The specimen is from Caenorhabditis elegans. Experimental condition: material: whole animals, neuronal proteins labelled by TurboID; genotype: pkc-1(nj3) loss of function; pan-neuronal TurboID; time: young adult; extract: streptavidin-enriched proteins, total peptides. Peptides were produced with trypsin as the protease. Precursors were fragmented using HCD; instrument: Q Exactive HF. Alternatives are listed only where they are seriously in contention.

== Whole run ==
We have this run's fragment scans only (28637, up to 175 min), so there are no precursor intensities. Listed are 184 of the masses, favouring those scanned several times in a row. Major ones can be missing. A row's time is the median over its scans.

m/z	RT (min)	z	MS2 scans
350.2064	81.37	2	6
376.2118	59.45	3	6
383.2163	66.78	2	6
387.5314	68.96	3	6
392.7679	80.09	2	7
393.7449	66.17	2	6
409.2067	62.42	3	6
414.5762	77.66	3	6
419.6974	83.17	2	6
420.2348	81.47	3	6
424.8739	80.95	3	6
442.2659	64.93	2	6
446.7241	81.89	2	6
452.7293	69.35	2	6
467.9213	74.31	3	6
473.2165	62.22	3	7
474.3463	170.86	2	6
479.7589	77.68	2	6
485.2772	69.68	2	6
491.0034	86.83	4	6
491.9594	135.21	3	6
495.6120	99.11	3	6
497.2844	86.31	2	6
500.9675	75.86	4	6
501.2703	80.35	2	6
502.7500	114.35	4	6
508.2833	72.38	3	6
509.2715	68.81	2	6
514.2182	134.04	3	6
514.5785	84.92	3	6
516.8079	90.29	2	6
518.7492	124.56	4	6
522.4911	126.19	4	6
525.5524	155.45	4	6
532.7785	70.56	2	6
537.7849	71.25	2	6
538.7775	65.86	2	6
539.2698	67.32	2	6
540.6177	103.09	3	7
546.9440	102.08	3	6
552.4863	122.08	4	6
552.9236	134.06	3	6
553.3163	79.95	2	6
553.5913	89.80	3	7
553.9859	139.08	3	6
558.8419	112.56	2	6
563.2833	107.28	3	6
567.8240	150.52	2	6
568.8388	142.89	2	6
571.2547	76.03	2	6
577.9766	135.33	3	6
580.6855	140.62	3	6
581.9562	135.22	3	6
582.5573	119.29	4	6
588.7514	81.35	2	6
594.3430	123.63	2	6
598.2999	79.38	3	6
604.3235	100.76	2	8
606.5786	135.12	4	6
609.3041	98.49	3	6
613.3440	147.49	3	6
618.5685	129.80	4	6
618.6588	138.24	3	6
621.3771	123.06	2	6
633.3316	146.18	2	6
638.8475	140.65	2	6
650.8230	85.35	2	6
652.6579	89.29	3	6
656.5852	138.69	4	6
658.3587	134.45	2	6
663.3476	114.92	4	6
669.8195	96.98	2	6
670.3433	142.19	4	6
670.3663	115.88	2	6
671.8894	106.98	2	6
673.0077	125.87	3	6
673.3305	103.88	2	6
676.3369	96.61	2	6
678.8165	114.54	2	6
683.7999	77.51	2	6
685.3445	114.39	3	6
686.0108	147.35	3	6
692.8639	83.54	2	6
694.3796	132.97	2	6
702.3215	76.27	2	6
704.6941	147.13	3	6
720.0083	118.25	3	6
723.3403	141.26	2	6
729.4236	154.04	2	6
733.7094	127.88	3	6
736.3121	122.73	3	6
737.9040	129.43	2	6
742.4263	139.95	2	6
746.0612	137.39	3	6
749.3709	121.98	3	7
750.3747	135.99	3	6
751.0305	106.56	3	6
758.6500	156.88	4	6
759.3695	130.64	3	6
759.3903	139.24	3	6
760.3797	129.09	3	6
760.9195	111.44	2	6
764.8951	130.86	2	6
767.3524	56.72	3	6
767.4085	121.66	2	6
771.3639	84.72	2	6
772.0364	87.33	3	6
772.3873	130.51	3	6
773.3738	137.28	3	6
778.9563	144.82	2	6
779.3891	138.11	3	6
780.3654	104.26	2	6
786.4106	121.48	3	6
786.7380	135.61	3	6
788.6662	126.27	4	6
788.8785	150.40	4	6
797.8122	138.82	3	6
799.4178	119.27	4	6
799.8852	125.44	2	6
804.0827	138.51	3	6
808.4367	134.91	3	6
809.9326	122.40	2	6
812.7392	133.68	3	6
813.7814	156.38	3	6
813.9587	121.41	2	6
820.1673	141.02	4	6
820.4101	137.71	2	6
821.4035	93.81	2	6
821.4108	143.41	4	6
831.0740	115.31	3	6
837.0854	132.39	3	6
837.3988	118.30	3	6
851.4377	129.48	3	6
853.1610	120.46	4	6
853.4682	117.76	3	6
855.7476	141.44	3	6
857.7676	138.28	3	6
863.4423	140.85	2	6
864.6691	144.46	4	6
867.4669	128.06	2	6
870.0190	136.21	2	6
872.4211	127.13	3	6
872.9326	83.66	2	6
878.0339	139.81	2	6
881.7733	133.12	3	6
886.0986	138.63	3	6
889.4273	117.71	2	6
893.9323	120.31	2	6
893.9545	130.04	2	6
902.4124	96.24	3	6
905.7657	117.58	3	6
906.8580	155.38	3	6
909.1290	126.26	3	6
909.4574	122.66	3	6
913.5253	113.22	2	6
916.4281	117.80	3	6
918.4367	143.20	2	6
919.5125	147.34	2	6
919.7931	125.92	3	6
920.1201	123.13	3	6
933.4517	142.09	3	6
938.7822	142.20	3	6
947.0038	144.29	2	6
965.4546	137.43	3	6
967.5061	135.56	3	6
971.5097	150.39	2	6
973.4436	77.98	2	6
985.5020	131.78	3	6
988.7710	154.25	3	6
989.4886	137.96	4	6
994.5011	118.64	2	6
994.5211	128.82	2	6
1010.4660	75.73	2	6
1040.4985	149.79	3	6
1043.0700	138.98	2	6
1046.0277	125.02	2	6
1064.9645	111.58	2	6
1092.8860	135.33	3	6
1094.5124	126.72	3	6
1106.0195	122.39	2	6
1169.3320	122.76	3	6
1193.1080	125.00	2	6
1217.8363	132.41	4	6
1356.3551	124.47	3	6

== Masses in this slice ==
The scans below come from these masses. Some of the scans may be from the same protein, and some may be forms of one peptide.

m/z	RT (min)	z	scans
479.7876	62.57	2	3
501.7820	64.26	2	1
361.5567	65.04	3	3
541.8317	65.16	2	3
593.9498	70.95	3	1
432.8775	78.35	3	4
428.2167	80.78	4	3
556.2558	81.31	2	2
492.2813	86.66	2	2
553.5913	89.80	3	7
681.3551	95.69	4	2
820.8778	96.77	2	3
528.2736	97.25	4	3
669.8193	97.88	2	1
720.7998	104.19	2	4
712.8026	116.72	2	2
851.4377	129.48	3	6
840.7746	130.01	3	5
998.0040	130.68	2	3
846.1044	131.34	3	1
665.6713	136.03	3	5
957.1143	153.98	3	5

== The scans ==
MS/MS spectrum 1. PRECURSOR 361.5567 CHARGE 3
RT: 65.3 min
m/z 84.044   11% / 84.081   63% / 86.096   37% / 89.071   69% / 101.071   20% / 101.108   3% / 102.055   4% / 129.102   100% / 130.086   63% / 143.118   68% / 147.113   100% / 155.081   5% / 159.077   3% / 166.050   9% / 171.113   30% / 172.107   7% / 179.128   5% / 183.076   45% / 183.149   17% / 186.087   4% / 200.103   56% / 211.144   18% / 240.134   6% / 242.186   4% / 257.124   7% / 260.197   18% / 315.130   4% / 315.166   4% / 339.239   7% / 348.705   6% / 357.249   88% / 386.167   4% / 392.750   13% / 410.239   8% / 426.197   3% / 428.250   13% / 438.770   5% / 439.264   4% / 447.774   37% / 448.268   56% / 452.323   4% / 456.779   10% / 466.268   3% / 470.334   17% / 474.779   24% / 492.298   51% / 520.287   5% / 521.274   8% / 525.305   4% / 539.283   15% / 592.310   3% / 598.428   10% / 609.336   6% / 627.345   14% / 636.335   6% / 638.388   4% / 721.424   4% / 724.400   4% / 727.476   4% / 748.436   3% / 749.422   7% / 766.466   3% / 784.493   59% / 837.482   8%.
Sequence: VAQGEKLPLK [99%]
Protein: Methylcrotonoyl-CoA carboxylase subunit alpha, mitochondrial (mccc-1, O45430)
Ions assigned: 147.113: y1, 260.197: y2, 357.249: y3, 179.128: y3++, 470.334: y4, 598.428: y5, 727.476: y6, 784.493: y7, 392.750: y7++, 456.779: y8++, 492.298: y9++, 171.113: b2, 129.102: y1-H2O, 130.086: y1-NH3, 242.186: y2-H2O, 339.239: y3-H2O, 452.323: y4-H2O, 447.774: y8-H2O++, 448.268: y8-NH3++, 143.118: a2, 172.107: int(AQ-CO), 183.149: int(LP-CO), 186.087: int(QG), 200.103: int(AQ), 211.144: int(LP), 257.124: int(AQG), 315.130: int(QGE), 315.166: int(GEK), 386.167: int(AQGE), 428.250: int(GEKL), 84.044: imm(E-H2O), 84.081: imm(K-NH3), 86.096: imm(L/I), 101.071: imm(Q), 101.108: imm(K), 102.055: imm(E)

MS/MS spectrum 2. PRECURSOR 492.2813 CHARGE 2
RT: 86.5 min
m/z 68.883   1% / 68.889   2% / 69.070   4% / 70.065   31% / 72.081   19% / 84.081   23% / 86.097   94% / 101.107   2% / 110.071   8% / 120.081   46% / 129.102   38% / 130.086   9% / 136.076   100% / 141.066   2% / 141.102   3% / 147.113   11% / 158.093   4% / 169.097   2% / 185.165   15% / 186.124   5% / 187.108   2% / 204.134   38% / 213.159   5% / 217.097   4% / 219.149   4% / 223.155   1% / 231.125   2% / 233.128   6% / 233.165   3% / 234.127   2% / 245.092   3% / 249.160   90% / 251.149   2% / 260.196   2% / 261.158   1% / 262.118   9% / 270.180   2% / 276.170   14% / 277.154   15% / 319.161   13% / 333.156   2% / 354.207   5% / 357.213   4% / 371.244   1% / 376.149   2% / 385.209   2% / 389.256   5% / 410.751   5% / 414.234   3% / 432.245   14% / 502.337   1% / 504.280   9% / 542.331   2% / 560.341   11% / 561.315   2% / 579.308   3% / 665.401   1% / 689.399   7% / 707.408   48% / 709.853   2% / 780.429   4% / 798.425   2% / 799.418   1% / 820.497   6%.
Sequence: YIFKIDGK [99%]
Protein: Methylcrotonoyl-CoA carboxylase subunit alpha, mitochondrial (mccc-1, O45430)
Ions assigned: 147.113: y1, 204.134: y2, 319.161: y3, 432.245: y4, 560.341: y5, 707.408: y6, 354.207: y6++, 820.497: y7, 410.751: y7++, 277.154: b2, 665.401: b5, 780.429: b6, 129.102: y1-H2O, 130.086: y1-NH3, 186.124: y2-H2O, 187.108: y2-NH3, 414.234: y4-H2O, 542.331: y5-H2O, 689.399: y6-H2O, 249.160: a2, 233.165: int(IF-CO), 261.158: int(IF), 276.170: int(FK), 357.213: int(KID), 389.256: int(IFK), 502.337: int(IFKI), 504.280: int(FKID), 84.081: imm(K-NH3), 86.097: imm(L/I), 101.107: imm(K), 120.081: imm(F), 136.076: imm(Y)

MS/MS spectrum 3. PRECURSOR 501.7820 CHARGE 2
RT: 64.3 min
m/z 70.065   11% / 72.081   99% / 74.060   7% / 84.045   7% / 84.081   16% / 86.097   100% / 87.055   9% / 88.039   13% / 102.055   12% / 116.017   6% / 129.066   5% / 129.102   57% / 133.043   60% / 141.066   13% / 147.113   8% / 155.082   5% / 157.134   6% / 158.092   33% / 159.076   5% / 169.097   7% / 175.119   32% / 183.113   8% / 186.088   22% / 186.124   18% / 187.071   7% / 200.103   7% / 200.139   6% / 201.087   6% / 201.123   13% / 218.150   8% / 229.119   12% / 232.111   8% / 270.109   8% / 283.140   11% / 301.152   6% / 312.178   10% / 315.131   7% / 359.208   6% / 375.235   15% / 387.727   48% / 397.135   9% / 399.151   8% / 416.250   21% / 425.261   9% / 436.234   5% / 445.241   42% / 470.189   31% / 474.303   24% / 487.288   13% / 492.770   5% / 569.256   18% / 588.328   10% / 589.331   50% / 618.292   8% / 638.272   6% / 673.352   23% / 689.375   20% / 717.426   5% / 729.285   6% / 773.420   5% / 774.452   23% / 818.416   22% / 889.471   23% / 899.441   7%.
Sequence: IDGKDVSIR [99%]
Protein: Methylcrotonoyl-CoA carboxylase subunit alpha, mitochondrial (mccc-1, O45430)
Ions assigned: 175.119: y1, 375.235: y3, 474.303: y4, 589.331: y5, 717.426: y6, 774.452: y7, 387.727: y7++, 889.471: y8, 445.241: y8++, 229.119: b2, 158.092: y1-NH3, 436.234: y8-H2O++, 201.123: a2, 186.124: int(GK), 301.152: int(DGK), 72.081: imm(V), 84.081: imm(K-NH3), 86.097: imm(L/I), 88.039: imm(D)
Apparently also in the isolation window: NAETYLHR/2 at m/z 502.25, with 186.088: b2, 312.178: y2, 315.131: b3, 425.261: y3, 588.328: y4, 689.375: y5, 818.416: y6

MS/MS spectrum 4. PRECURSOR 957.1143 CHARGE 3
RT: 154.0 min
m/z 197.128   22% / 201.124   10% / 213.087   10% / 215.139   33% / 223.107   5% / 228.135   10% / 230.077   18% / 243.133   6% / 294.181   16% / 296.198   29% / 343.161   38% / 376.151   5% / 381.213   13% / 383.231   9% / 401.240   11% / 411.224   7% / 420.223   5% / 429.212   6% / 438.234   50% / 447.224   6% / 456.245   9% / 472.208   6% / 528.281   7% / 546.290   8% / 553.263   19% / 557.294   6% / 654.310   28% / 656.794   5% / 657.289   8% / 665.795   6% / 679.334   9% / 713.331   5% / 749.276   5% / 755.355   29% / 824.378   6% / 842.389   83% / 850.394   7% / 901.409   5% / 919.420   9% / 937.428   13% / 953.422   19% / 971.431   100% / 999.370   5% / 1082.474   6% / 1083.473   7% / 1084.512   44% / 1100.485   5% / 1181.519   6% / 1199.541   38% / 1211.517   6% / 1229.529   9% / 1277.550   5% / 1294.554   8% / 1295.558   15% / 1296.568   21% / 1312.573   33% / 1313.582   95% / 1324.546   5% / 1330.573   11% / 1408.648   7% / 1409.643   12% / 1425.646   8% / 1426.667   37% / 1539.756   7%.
Sequence: LTVSYDGNSYETLLNDIESTTDGSFK [99%]
Protein: Methylcrotonoyl-CoA carboxylase subunit alpha, mitochondrial (mccc-1, O45430)
Ions assigned: 294.181: y2, 381.213: y3, 438.234: y4, 553.263: y5, 654.310: y6, 755.355: y7, 842.389: y8, 971.431: y9, 1084.512: y10, 1199.541: y11, 1313.582: y12, 657.289: y12++, 1426.667: y13, 1539.756: y14, 215.139: b2, 401.240: b4, 679.334: b6, 850.394: b8, 937.428: b9, 1100.485: b10, 1229.529: b11, 1330.573: b12, 420.223: y4-H2O, 824.378: y8-H2O, 953.422: y9-H2O, 1181.519: y11-H2O, 1296.568: y12-NH3, 1408.648: y13-H2O, 1409.643: y13-NH3, 197.128: b2-H2O, 296.198: b3-H2O, 383.231: b4-H2O, 546.290: b5-H2O, 919.420: b9-H2O, 1082.474: b10-H2O, 1083.473: b10-NH3, 1211.517: b11-H2O, 1312.573: b12-H2O, 1425.646: b13-H2O, 201.124: int(TV), 228.135: int(LN), 230.077: int(ND), 243.133: int(IE), 343.161: int(LND), 456.245: int(LLND)

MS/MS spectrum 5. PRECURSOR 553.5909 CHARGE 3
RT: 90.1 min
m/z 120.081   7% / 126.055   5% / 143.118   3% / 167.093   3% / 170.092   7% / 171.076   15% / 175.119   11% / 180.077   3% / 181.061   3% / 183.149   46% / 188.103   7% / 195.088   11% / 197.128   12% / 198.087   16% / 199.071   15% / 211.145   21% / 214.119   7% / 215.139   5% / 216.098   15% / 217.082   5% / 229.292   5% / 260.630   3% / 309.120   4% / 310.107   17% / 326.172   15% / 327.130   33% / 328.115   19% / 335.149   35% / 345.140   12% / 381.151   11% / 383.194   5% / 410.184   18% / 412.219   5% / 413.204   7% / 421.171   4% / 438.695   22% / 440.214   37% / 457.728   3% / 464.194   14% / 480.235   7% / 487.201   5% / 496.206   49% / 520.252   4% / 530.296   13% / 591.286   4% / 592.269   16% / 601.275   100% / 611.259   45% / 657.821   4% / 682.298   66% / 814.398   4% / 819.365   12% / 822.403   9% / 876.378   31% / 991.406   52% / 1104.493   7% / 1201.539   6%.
Sequence: QSEIPLN(+0.98)GHAFEC(+57.02)R [99%]
Protein: Methylcrotonoyl-CoA carboxylase subunit alpha, mitochondrial (mccc-1, O45430)
Ions assigned: 175.119: y1, 335.149: y2, 464.194: y3, 611.259: y4, 682.298: y5, 819.365: y6, 410.184: y6++, 876.378: y7, 438.695: y7++, 991.406: y8, 496.206: y8++, 1104.493: y9, 1201.539: y10, 601.275: y10++, 657.821: y11++, 216.098: b2, 345.140: b3, 487.201: y8-H2O++, 592.269: y10-H2O++, 198.087: b2-H2O, 199.071: b2-NH3, 327.130: b3-H2O, 328.115: b3-NH3, 440.214: b4-H2O, 822.403: b8-H2O, 480.235: b9-H2O++, 188.103: a2, 167.093: int(GH-CO), 183.149: int(IP-CO), 195.088: int(GH), 211.145: int(IP), 217.082: int(SE), 326.172: int(PLN(+0.98)), 381.151: int(N(+0.98)GHA), 383.194: int(PLN(+0.98)G), 520.252: int(PLN(+0.98)GH), 591.286: int(PLN(+0.98)GHA), 120.081: imm(F)

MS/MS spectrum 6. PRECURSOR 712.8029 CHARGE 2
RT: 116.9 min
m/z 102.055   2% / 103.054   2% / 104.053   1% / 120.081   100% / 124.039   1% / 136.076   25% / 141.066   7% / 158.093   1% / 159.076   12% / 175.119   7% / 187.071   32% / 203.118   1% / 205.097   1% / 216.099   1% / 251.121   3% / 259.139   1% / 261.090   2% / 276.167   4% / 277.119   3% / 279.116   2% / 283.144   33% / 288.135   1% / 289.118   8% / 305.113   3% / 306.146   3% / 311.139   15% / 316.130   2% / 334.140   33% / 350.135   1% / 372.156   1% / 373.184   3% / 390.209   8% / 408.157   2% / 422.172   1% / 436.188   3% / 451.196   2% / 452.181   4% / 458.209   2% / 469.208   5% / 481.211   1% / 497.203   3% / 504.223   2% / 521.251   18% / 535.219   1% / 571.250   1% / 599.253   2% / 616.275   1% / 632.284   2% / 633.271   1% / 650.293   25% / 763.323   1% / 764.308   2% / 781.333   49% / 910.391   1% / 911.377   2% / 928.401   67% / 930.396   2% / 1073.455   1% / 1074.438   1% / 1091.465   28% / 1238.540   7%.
Sequence: GEFYFMEMNTR [99%]
Protein: Methylcrotonoyl-CoA carboxylase subunit alpha, mitochondrial (mccc-1, O45430)
Ions assigned: 175.119: y1, 276.167: y2, 390.209: y3, 521.251: y4, 650.293: y5, 781.333: y6, 928.401: y7, 1091.465: y8, 1238.540: y9, 187.071: b2, 334.140: b3, 497.203: b4, 158.093: y1-NH3, 259.139: y2-NH3, 373.184: y3-NH3, 504.223: y4-NH3, 632.284: y5-H2O, 633.271: y5-NH3, 763.323: y6-H2O, 764.308: y6-NH3, 910.391: y7-H2O, 911.377: y7-NH3, 1073.455: y8-H2O, 1074.438: y8-NH3, 316.130: b3-H2O, 159.076: a2, 306.146: a3, 469.208: a4, 216.099: int(NT), 251.121: int(FM-CO), 261.090: int(ME), 277.119: int(EF), 279.116: int(FM), 283.144: int(FY-CO), 311.139: int(FY), 408.157: int(FME), 458.209: int(FYF), 102.055: imm(E), 104.053: imm(M), 120.081: imm(F), 136.076: imm(Y)

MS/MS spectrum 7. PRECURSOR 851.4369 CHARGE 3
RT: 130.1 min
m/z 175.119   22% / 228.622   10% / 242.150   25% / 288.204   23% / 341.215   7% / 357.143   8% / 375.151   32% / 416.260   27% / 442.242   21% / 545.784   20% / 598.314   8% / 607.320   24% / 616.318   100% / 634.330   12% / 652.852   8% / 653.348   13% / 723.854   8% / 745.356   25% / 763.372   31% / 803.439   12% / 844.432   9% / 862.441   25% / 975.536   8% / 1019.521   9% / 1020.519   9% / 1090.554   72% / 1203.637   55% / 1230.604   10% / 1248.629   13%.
Sequence: LQVEHPVSEAITGTDLVEW(+31.99)QLR [90%]
Protein: Methylcrotonoyl-CoA carboxylase subunit alpha, mitochondrial (mccc-1, O45430)
Ions assigned: 175.119: y1, 288.204: y2, 416.260: y3, 634.330: y4, 763.372: y5, 862.441: y6, 975.536: y7, 1248.629: y10, 242.150: b2, 341.215: b3, 607.320: b5, 803.439: b7, 1019.521: b9, 1090.554: b10, 545.784: b10++, 1203.637: b11, 652.852: b12++, 616.318: y4-H2O, 745.356: y5-H2O, 844.432: y6-H2O, 1230.604: y10-H2O, 375.151: int(TGTD), 1020.519: b9 13C

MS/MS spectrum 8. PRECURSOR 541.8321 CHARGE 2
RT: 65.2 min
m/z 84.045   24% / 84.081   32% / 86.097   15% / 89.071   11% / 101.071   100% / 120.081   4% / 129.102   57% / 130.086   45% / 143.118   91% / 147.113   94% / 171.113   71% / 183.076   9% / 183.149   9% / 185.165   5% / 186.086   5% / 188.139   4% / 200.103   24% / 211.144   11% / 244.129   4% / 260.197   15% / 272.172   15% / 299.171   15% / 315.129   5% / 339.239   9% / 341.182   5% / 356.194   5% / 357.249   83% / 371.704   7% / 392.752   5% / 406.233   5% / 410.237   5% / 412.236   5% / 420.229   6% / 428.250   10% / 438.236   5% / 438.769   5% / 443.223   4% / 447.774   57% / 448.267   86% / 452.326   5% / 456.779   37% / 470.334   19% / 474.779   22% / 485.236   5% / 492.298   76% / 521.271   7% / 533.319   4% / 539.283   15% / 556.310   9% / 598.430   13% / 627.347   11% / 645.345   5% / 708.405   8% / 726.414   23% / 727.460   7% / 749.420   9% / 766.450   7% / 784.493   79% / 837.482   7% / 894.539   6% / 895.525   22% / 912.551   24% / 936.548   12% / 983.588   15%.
Same neutral mass as scan 1, in a different charge state and at about the same time. The peaks in common include that scan's y2, y3, y4, y5, y7, y7++, y8++ and y9++.
Sequence: VAQGEKLPLK [99%]
Protein: Methylcrotonoyl-CoA carboxylase subunit alpha, mitochondrial (mccc-1, O45430)
Ions assigned: 147.113: y1, 260.197: y2, 357.249: y3, 470.334: y4, 598.430: y5, 784.493: y7, 392.752: y7++, 912.551: y8, 456.779: y8++, 983.588: y9, 492.298: y9++, 171.113: b2, 299.171: b3, 356.194: b4, 485.236: b5, 726.414: b7, 412.236: b8++, 936.548: b9, 129.102: y1-H2O, 130.086: y1-NH3, 339.239: y3-H2O, 452.326: y4-H2O, 894.539: y8-H2O, 895.525: y8-NH3, 447.774: y8-H2O++, 448.267: y8-NH3++, 708.405: b7-H2O, 143.118: a2, 533.319: parent-NH3++, 183.149: int(LP-CO), 186.086: int(QG), 200.103: int(AQ), 211.144: int(LP), 315.129: int(QGE), 428.250: int(GEKL), 443.223: int(QGEK), 84.045: imm(E-H2O), 84.081: imm(K-NH3), 86.097: imm(L/I), 101.071: imm(Q)

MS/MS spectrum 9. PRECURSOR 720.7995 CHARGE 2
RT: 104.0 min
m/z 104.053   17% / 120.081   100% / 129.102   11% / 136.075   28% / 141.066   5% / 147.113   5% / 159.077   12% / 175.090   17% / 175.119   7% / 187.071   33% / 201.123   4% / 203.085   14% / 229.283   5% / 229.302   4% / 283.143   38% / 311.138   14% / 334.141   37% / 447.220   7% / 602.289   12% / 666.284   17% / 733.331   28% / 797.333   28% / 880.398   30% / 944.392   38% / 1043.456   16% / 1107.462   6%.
Against scan 6, this peptide measures about 15.99 Da heavier. Recurring here: scan 6's b2, b3 and y1. Shifted by that mass: that scan's y5 to 666.284, y6 to 797.333, y7 to 944.392, y8 to 1107.462.
Sequence: GEFYFMEM(+15.99)NTR [95%]
Protein: Methylcrotonoyl-CoA carboxylase subunit alpha, mitochondrial (mccc-1, O45430)
Ions assigned: 175.119: y1, 666.284: y5, 797.333: y6, 944.392: y7, 1107.462: y8, 187.071: b2, 334.141: b3, 602.289: y5-CH4SO, 733.331: y6-CH4SO, 880.398: y7-CH4SO, 159.077: a2, 283.143: int(FY-CO), 311.138: int(FY), 104.053: imm(M), 120.081: imm(F), 136.075: imm(Y)

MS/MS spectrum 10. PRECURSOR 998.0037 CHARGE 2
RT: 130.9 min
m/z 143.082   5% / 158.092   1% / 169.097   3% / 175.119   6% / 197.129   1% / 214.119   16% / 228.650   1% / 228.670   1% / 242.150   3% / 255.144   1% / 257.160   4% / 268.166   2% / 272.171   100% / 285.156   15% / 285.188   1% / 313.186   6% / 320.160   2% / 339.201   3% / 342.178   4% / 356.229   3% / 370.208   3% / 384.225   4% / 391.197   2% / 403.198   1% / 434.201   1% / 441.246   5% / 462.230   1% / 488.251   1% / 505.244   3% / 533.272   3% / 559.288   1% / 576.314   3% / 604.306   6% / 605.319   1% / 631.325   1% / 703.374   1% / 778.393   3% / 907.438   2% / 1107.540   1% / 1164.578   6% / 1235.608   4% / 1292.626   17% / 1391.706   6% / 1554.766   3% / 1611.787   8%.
Sequence: AAAAVGYVGAGTVEFIMDPR [99%]
Protein: Methylcrotonoyl-CoA carboxylase subunit alpha, mitochondrial (mccc-1, O45430)
Ions assigned: 175.119: y1, 272.171: y2, 631.325: y5, 778.393: y6, 907.438: y7, 1107.540: y9, 1164.578: y10, 1235.608: y11, 1292.626: y12, 1391.706: y13, 1554.766: y14, 1611.787: y15, 143.082: b2, 214.119: b3, 285.156: b4, 384.225: b5, 441.246: b6, 604.306: b7, 703.374: b8, 158.092: y1-NH3, 255.144: y2-NH3, 257.160: a4, 356.229: a5, 576.314: a7, 242.150: int(AAV), 313.186: int(AAAV), 320.160: int(VGY), 391.197: int(AVGY)

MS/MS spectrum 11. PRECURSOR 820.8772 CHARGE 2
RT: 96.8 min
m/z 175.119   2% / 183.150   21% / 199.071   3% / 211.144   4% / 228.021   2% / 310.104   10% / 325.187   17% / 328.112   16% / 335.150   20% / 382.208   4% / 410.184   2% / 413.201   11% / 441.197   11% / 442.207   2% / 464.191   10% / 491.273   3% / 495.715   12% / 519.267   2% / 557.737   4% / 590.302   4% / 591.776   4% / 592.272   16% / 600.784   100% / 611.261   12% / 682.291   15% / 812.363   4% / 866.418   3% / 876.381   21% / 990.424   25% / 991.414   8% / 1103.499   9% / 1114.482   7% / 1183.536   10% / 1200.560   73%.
Relative to scan 5, this peptide measures about 18.01 Da lighter. Recurring here: that scan's y1, y2, y3, y4 and y7.
Sequence: (-17.03)-QSEIPLNGHAFEC(+57.02)R [99%]
Protein: Methylcrotonoyl-CoA carboxylase subunit alpha, mitochondrial (mccc-1, O45430)
Ions assigned: 175.119: y1, 335.150: y2, 464.191: y3, 611.261: y4, 876.381: y7, 990.424: y8, 495.715: y8++, 1103.499: y9, 1200.560: y10, 600.784: y10++, 199.071: b2, 328.112: b3, 441.197: b4, 1183.536: y10-NH3, 591.776: y10-H2O++, 592.272: y10-NH3++, 310.104: b3-H2O, 413.201: a4, 812.363: parent-NH3++, 183.150: int(IP-CO), 211.144: int(IP), 325.187: int(PLN), 382.208: int(PLNG), 519.267: int(PLNGH), 590.302: int(PLNGHA)

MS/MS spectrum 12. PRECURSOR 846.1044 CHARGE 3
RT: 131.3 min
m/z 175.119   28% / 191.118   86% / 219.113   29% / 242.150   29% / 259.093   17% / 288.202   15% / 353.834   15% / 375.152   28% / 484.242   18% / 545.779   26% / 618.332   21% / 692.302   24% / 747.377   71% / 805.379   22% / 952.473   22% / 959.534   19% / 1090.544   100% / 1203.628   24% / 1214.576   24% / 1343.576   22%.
Sequence: LQVEHPVSEAITGTDLVEW(+15.99)QLR [40%] / something unlisted [60%]
Protein: Methylcrotonoyl-CoA carboxylase subunit alpha, mitochondrial (mccc-1, O45430), if the peptide is right
Ions assigned: 175.119: y1, 288.202: y2, 618.332: y4, 747.377: y5, 959.534: y7, 242.150: b2, 1090.544: b10, 545.779: b10++, 1203.628: b11, 375.152: int(TGTD), 484.242: int(PVSEA)

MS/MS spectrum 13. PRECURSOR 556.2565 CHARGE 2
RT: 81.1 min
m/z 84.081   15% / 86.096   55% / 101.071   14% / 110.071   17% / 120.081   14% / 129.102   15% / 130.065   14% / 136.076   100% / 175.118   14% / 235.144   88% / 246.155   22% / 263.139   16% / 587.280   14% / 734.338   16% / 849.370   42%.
Sequence: YVDFPEDAR [99%]
Protein: Methylcrotonoyl-CoA carboxylase subunit alpha, mitochondrial (mccc-1, O45430)
Ions assigned: 175.118: y1, 246.155: y2, 587.280: y5, 734.338: y6, 849.370: y7, 263.139: b2, 235.144: a2, 120.081: imm(F), 136.076: imm(Y)

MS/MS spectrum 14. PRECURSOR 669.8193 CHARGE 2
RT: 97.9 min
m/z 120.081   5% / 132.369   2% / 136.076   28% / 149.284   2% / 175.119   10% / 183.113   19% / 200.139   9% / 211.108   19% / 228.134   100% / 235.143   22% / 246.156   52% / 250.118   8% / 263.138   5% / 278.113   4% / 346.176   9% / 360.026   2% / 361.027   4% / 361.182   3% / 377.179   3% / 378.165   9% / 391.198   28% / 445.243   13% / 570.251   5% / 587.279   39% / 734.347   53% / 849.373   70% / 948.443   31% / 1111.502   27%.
Against scan 13, this peptide measures about 227.13 Da heavier. Shared peaks include that scan's y1, y2, y5, y6 and y7.
Sequence: LNYVDFPEDAR [99%]
Protein: Methylcrotonoyl-CoA carboxylase subunit alpha, mitochondrial (mccc-1, O45430)
Ions assigned: 175.119: y1, 246.156: y2, 361.182: y3, 587.279: y5, 734.347: y6, 849.373: y7, 948.443: y8, 1111.502: y9, 228.134: b2, 391.198: b3, 570.251: y5-NH3, 211.108: b2-NH3, 200.139: a2, 235.143: int(YV-CO), 250.118: int(NY-CO), 263.138: int(YV), 278.113: int(NY), 377.179: int(NYV), 378.165: int(YVD), 120.081: imm(F), 136.076: imm(Y)

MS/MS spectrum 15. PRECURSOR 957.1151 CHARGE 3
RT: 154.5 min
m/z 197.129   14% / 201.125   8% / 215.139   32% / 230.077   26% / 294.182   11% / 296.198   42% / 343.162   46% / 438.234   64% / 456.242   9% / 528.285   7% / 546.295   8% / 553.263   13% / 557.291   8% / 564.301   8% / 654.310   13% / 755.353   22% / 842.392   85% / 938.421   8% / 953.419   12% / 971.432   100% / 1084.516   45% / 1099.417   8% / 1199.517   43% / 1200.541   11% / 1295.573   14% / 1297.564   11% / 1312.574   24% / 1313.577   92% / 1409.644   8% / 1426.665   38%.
The same precursor as scan 4. The peaks in common include scan 4's y5, y6, y7, y8, y9, y10, y12 and y13.
Sequence: LTVSYDGNSYETLLNDIESTTDGSFK [90%]
Protein: Methylcrotonoyl-CoA carboxylase subunit alpha, mitochondrial (mccc-1, O45430)
Ions assigned: 294.182: y2, 438.234: y4, 553.263: y5, 654.310: y6, 755.353: y7, 842.392: y8, 971.432: y9, 1084.516: y10, 1313.577: y12, 1426.665: y13, 215.139: b2, 564.301: b5, 953.419: y9-H2O, 1295.573: y12-H2O, 1409.644: y13-NH3, 197.129: b2-H2O, 296.198: b3-H2O, 546.295: b5-H2O, 1312.574: b12-H2O, 201.125: int(TV), 230.077: int(ND), 343.162: int(LND), 456.242: int(LLND)

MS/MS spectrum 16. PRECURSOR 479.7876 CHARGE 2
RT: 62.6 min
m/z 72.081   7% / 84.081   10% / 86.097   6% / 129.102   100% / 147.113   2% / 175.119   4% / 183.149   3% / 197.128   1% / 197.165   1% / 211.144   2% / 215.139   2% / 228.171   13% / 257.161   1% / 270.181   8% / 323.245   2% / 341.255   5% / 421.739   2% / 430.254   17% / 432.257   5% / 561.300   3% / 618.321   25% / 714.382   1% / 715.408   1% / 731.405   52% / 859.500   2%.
Sequence: VKLGESAVR [99%]
Protein: Methylcrotonoyl-CoA carboxylase subunit alpha, mitochondrial (mccc-1, O45430)
Ions assigned: 175.119: y1, 432.257: y4, 561.300: y5, 618.321: y6, 731.405: y7, 859.500: y8, 430.254: y8++, 228.171: b2, 341.255: b3, 257.161: y2-NH3, 714.382: y7-NH3, 421.739: y8-NH3++, 211.144: b2-NH3, 323.245: b3-H2O, 72.081: imm(V), 84.081: imm(K-NH3), 86.097: imm(L/I)

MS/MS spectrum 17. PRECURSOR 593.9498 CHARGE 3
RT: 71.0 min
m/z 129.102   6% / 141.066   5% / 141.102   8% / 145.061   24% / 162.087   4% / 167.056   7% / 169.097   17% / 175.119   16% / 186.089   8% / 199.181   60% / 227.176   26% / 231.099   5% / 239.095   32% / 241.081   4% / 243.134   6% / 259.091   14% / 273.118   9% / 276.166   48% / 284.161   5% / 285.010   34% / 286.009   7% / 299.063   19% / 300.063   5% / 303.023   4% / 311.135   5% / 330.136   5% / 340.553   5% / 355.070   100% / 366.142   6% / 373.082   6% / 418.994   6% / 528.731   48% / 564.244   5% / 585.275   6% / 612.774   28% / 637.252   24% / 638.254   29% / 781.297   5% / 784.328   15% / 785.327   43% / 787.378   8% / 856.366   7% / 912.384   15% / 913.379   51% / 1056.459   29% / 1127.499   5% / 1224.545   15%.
Sequence: IIEEAPAPNMEH(+57.02)DTR [60%] / IIEEAPAPNMEHD(+57.02)TR [15%] / something unlisted [25%]
The site of the modification is ambiguous.
Protein: Methylcrotonoyl-CoA carboxylase subunit alpha, mitochondrial (mccc-1, O45430), if the peptide is right
Ions assigned under the best match: 175.119: y1, 276.166: y2, 585.275: y4, 1056.459: y8, 528.731: y8++, 1127.499: y9, 564.244: y9++, 1224.545: y10, 612.774: y10++, 227.176: b2, 199.181: a2, 781.297: int(PNMEH(+57.02)D)

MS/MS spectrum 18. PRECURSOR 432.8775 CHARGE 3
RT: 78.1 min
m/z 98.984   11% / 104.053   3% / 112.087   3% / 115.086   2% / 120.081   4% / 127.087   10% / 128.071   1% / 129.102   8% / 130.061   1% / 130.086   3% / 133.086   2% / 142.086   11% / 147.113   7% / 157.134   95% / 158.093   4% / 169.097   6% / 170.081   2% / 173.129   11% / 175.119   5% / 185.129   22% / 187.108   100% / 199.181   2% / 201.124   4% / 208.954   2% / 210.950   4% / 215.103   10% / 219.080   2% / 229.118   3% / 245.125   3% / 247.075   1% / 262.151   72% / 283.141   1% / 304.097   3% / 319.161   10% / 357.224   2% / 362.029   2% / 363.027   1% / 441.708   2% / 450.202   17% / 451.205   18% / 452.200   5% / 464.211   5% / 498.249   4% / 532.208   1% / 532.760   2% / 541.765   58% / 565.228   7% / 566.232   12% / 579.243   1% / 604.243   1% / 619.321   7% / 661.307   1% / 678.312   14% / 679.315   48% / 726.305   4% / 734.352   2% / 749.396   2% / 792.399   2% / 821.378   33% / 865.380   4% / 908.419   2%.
Sequence: DVSIRFDSDSR [99%]
Protein: Methylcrotonoyl-CoA carboxylase subunit alpha, mitochondrial (mccc-1, O45430)
Ions assigned: 175.119: y1, 262.151: y2, 464.211: y4, 579.243: y5, 726.305: y6, 441.708: y7++, 498.249: y8++, 541.765: y9++, 215.103: b2, 158.093: y1-NH3, 245.125: y2-NH3, 865.380: y7-NH3, 532.760: y9-H2O++, 187.108: a2, 173.129: int(SI-CO), 201.124: int(SI), 357.224: int(SIR), 112.087: imm(R-NH3), 120.081: imm(F)
Apparently also in the isolation window: AILDMGDK/2 at m/z 431.72, with 147.113: y1, 185.129: b2, 319.161: y3, 450.202: y4, 565.228: y5, 678.312: y6

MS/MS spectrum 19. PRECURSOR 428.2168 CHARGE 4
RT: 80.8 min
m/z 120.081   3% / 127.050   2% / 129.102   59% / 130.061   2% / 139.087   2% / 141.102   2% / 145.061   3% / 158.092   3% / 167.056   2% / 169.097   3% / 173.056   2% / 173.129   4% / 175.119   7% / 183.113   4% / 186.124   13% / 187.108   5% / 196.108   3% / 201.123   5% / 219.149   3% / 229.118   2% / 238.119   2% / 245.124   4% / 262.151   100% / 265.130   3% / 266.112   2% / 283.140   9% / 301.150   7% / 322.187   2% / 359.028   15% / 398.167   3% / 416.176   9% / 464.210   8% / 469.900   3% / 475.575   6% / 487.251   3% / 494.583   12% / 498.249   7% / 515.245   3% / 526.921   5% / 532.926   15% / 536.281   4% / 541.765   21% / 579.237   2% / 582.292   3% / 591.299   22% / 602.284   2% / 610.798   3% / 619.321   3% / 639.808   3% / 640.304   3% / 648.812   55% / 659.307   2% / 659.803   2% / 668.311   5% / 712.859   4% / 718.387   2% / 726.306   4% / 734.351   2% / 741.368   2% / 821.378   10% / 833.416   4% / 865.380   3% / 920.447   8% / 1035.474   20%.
Against scan 18, the neutral mass is about 413.23 Da heavier. Recurring here: scan 18's y1, y2, y4, y5, y6, y8++ and y9++.
Sequence: IDGKDVSIRFDSDSR [99%]
Protein: Methylcrotonoyl-CoA carboxylase subunit alpha, mitochondrial (mccc-1, O45430)
Ions assigned: 175.119: y1, 262.151: y2, 464.210: y4, 579.237: y5, 726.306: y6, 498.249: y8++, 541.765: y9++, 591.299: y10++, 648.812: y11++, 712.859: y12++, 475.575: y12+++, 741.368: y13++, 494.583: y13+++, 532.926: y14+++, 229.118: b2, 158.092: y1-NH3, 245.124: y2-NH3, 865.380: y7-NH3, 582.292: y10-H2O++, 639.808: y11-H2O++, 640.304: y11-NH3++, 201.123: a2, 145.061: int(DG-CO), 169.097: int(VS-H2O), 173.056: int(DG), 186.124: int(GK), 187.108: int(VS), 301.150: int(DGK), 416.176: int(DGKD), 120.081: imm(F)

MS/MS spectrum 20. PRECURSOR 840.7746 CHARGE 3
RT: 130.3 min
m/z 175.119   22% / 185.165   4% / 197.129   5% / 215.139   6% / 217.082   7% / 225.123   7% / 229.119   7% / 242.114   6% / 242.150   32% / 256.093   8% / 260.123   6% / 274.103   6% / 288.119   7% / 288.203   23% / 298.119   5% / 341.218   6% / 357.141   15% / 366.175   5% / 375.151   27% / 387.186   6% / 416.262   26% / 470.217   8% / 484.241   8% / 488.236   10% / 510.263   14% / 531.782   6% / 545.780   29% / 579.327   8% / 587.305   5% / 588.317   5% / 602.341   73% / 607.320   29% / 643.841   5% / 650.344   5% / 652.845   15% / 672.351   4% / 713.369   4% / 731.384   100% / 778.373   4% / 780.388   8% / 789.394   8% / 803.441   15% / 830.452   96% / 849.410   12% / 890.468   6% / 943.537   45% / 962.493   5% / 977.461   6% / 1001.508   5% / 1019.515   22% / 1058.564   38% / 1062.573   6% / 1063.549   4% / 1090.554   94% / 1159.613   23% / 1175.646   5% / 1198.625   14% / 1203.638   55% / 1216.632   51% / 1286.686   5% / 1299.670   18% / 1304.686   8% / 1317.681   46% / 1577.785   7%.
Relative to scan 7, this peptide measures about 31.99 Da lighter. The peaks in common include scan 7's b9, b10, b10++, b11, b12++, y1, y2 and y3. Shifted by that mass: that scan's y4 to 602.341, y5 to 731.384, y6 to 830.452, y7 to 943.537, y10 to 1216.632.
Sequence: LQVEHPVSEAITGTDLVEWQLR [99%]
Protein: Methylcrotonoyl-CoA carboxylase subunit alpha, mitochondrial (mccc-1, O45430)
Ions assigned: 175.119: y1, 288.203: y2, 416.262: y3, 602.341: y4, 731.384: y5, 830.452: y6, 943.537: y7, 1058.564: y8, 1159.613: y9, 1216.632: y10, 1317.681: y11, 242.150: b2, 341.218: b3, 607.320: b5, 803.441: b7, 890.468: b8, 1019.515: b9, 510.263: b9++, 1090.554: b10, 545.780: b10++, 1203.638: b11, 1304.686: b12, 652.845: b12++, 1577.785: b15, 789.394: b15++, 713.369: y5-H2O, 1198.625: y10-H2O, 1299.670: y11-H2O, 650.344: y11-H2O++, 225.123: b2-NH3, 1001.508: b9-H2O, 643.841: b12-H2O++, 672.351: b13-H2O++, 780.388: b15-H2O++, 579.327: a5, 1175.646: a11, 197.129: int(PV), 215.139: int(IT), 217.082: int(SE), 229.119: int(VE), 242.114: int(TGT-H2O), 256.093: int(GTD-H2O), 260.123: int(TGT), 274.103: int(GTD), 288.119: int(SEA), 366.175: int(VEH), 375.151: int(TGTD), 387.186: int(VSEA), 484.241: int(PVSEA)

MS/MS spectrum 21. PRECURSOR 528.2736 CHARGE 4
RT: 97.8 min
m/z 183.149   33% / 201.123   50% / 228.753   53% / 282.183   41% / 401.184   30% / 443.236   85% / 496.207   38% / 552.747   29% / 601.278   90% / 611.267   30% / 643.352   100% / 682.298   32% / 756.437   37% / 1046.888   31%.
Relative to scan 5, this peptide measures about 451.31 Da heavier. Recurring here: scan 5's y4, y5, y8++ and y10++.
Sequence: LPLKQSEIPLN(+0.98)GHAFEC(+57.02)R [85%] / something unlisted [15%]
Protein: Methylcrotonoyl-CoA carboxylase subunit alpha, mitochondrial (mccc-1, O45430)
Ions assigned: 611.267: y4, 682.298: y5, 496.207: y8++, 552.747: y9++, 601.278: y10++, 401.184: y10+++, 282.183: b5-NH3++, 183.149: a2

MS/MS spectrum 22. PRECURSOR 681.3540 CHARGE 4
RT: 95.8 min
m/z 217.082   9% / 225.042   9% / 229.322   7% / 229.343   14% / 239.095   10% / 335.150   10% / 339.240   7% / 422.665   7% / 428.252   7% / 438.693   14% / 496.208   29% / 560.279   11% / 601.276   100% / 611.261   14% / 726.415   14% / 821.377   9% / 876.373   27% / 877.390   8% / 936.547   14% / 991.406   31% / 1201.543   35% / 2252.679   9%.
Compared with scan 21, this peptide measures about 612.32 Da heavier. Shared peaks include scan 21's y4, y8++ and y10++.
Sequence: VAQGEKLPLKQSEIPLN(+0.98)GHAFEC(+57.02)R [90%]
Protein: Methylcrotonoyl-CoA carboxylase subunit alpha, mitochondrial (mccc-1, O45430)
Ions assigned: 335.150: y2, 611.261: y4, 876.373: y7, 438.693: y7++, 991.406: y8, 496.208: y8++, 1201.543: y10, 601.276: y10++, 726.415: b7, 936.547: b9, 821.377: y14-NH3++, 217.082: int(SE), 339.240: int(KLP), 428.252: int(GEKL)

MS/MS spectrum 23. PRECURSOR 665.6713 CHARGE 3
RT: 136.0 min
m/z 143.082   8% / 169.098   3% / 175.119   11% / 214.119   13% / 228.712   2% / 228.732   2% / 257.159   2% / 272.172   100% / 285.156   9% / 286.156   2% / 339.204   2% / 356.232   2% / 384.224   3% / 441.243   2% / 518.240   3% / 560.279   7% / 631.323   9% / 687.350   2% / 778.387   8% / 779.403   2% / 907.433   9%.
Same neutral mass as scan 10, at another charge, but 5 min later. Recurring here: that scan's b4, b5, b6, y1, y2, y5, y6 and y7.
Sequence: AAAAVGYVGAGTVEFIMDPR [99%]
Protein: Methylcrotonoyl-CoA carboxylase subunit alpha, mitochondrial (mccc-1, O45430)
Ions assigned: 175.119: y1, 272.172: y2, 518.240: y4, 631.323: y5, 778.387: y6, 907.433: y7, 143.082: b2, 214.119: b3, 285.156: b4, 384.224: b5, 441.243: b6, 687.350: y13-H2O++, 257.159: a4, 356.232: a5

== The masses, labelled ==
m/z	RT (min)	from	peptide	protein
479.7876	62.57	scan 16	VKLGESAVR	mccc-1
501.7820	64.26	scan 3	IDGKDVSIR	mccc-1
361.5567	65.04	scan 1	VAQGEKLPLK	mccc-1
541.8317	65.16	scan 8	VAQGEKLPLK	mccc-1
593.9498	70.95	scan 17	IIEEAPAPNMEH(+57.02)DTR (uncertain)	mccc-1, if the peptide is right
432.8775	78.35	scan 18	DVSIRFDSDSR	mccc-1
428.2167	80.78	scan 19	IDGKDVSIRFDSDSR	mccc-1
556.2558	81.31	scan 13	YVDFPEDAR	mccc-1
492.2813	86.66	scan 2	YIFKIDGK	mccc-1
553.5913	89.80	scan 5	QSEIPLN(+0.98)GHAFEC(+57.02)R	mccc-1
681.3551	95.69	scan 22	VAQGEKLPLKQSEIPLN(+0.98)GHAFEC(+57.02)R	mccc-1
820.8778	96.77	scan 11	(-17.03)-QSEIPLNGHAFEC(+57.02)R	mccc-1
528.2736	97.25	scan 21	LPLKQSEIPLN(+0.98)GHAFEC(+57.02)R	mccc-1
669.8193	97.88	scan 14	LNYVDFPEDAR	mccc-1
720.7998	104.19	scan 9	GEFYFMEM(+15.99)NTR	mccc-1
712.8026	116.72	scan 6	GEFYFMEMNTR	mccc-1
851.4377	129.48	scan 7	LQVEHPVSEAITGTDLVEW(+31.99)QLR	mccc-1
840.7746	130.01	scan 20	LQVEHPVSEAITGTDLVEWQLR	mccc-1
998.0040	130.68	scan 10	AAAAVGYVGAGTVEFIMDPR	mccc-1
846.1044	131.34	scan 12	LQVEHPVSEAITGTDLVEW(+15.99)QLR (only a guess)	mccc-1, if the peptide is right
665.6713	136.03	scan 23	AAAAVGYVGAGTVEFIMDPR	mccc-1
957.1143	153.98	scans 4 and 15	LTVSYDGNSYETLLNDIESTTDGSFK	mccc-1

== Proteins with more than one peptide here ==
- Scans 1, 2, 3, 4, 5, 6, 7, 8, 9, 10, 11, 13, 14, 15, 16, 18, 19, 20, 21, 22 and 23: 15 peptides of Methylcrotonoyl-CoA carboxylase subunit alpha, mitochondrial (mccc-1, O45430). These scans cover residues 270-355, 373-383 and 509-553 of its 671 residues. Scans 12 and 17 may belong here too.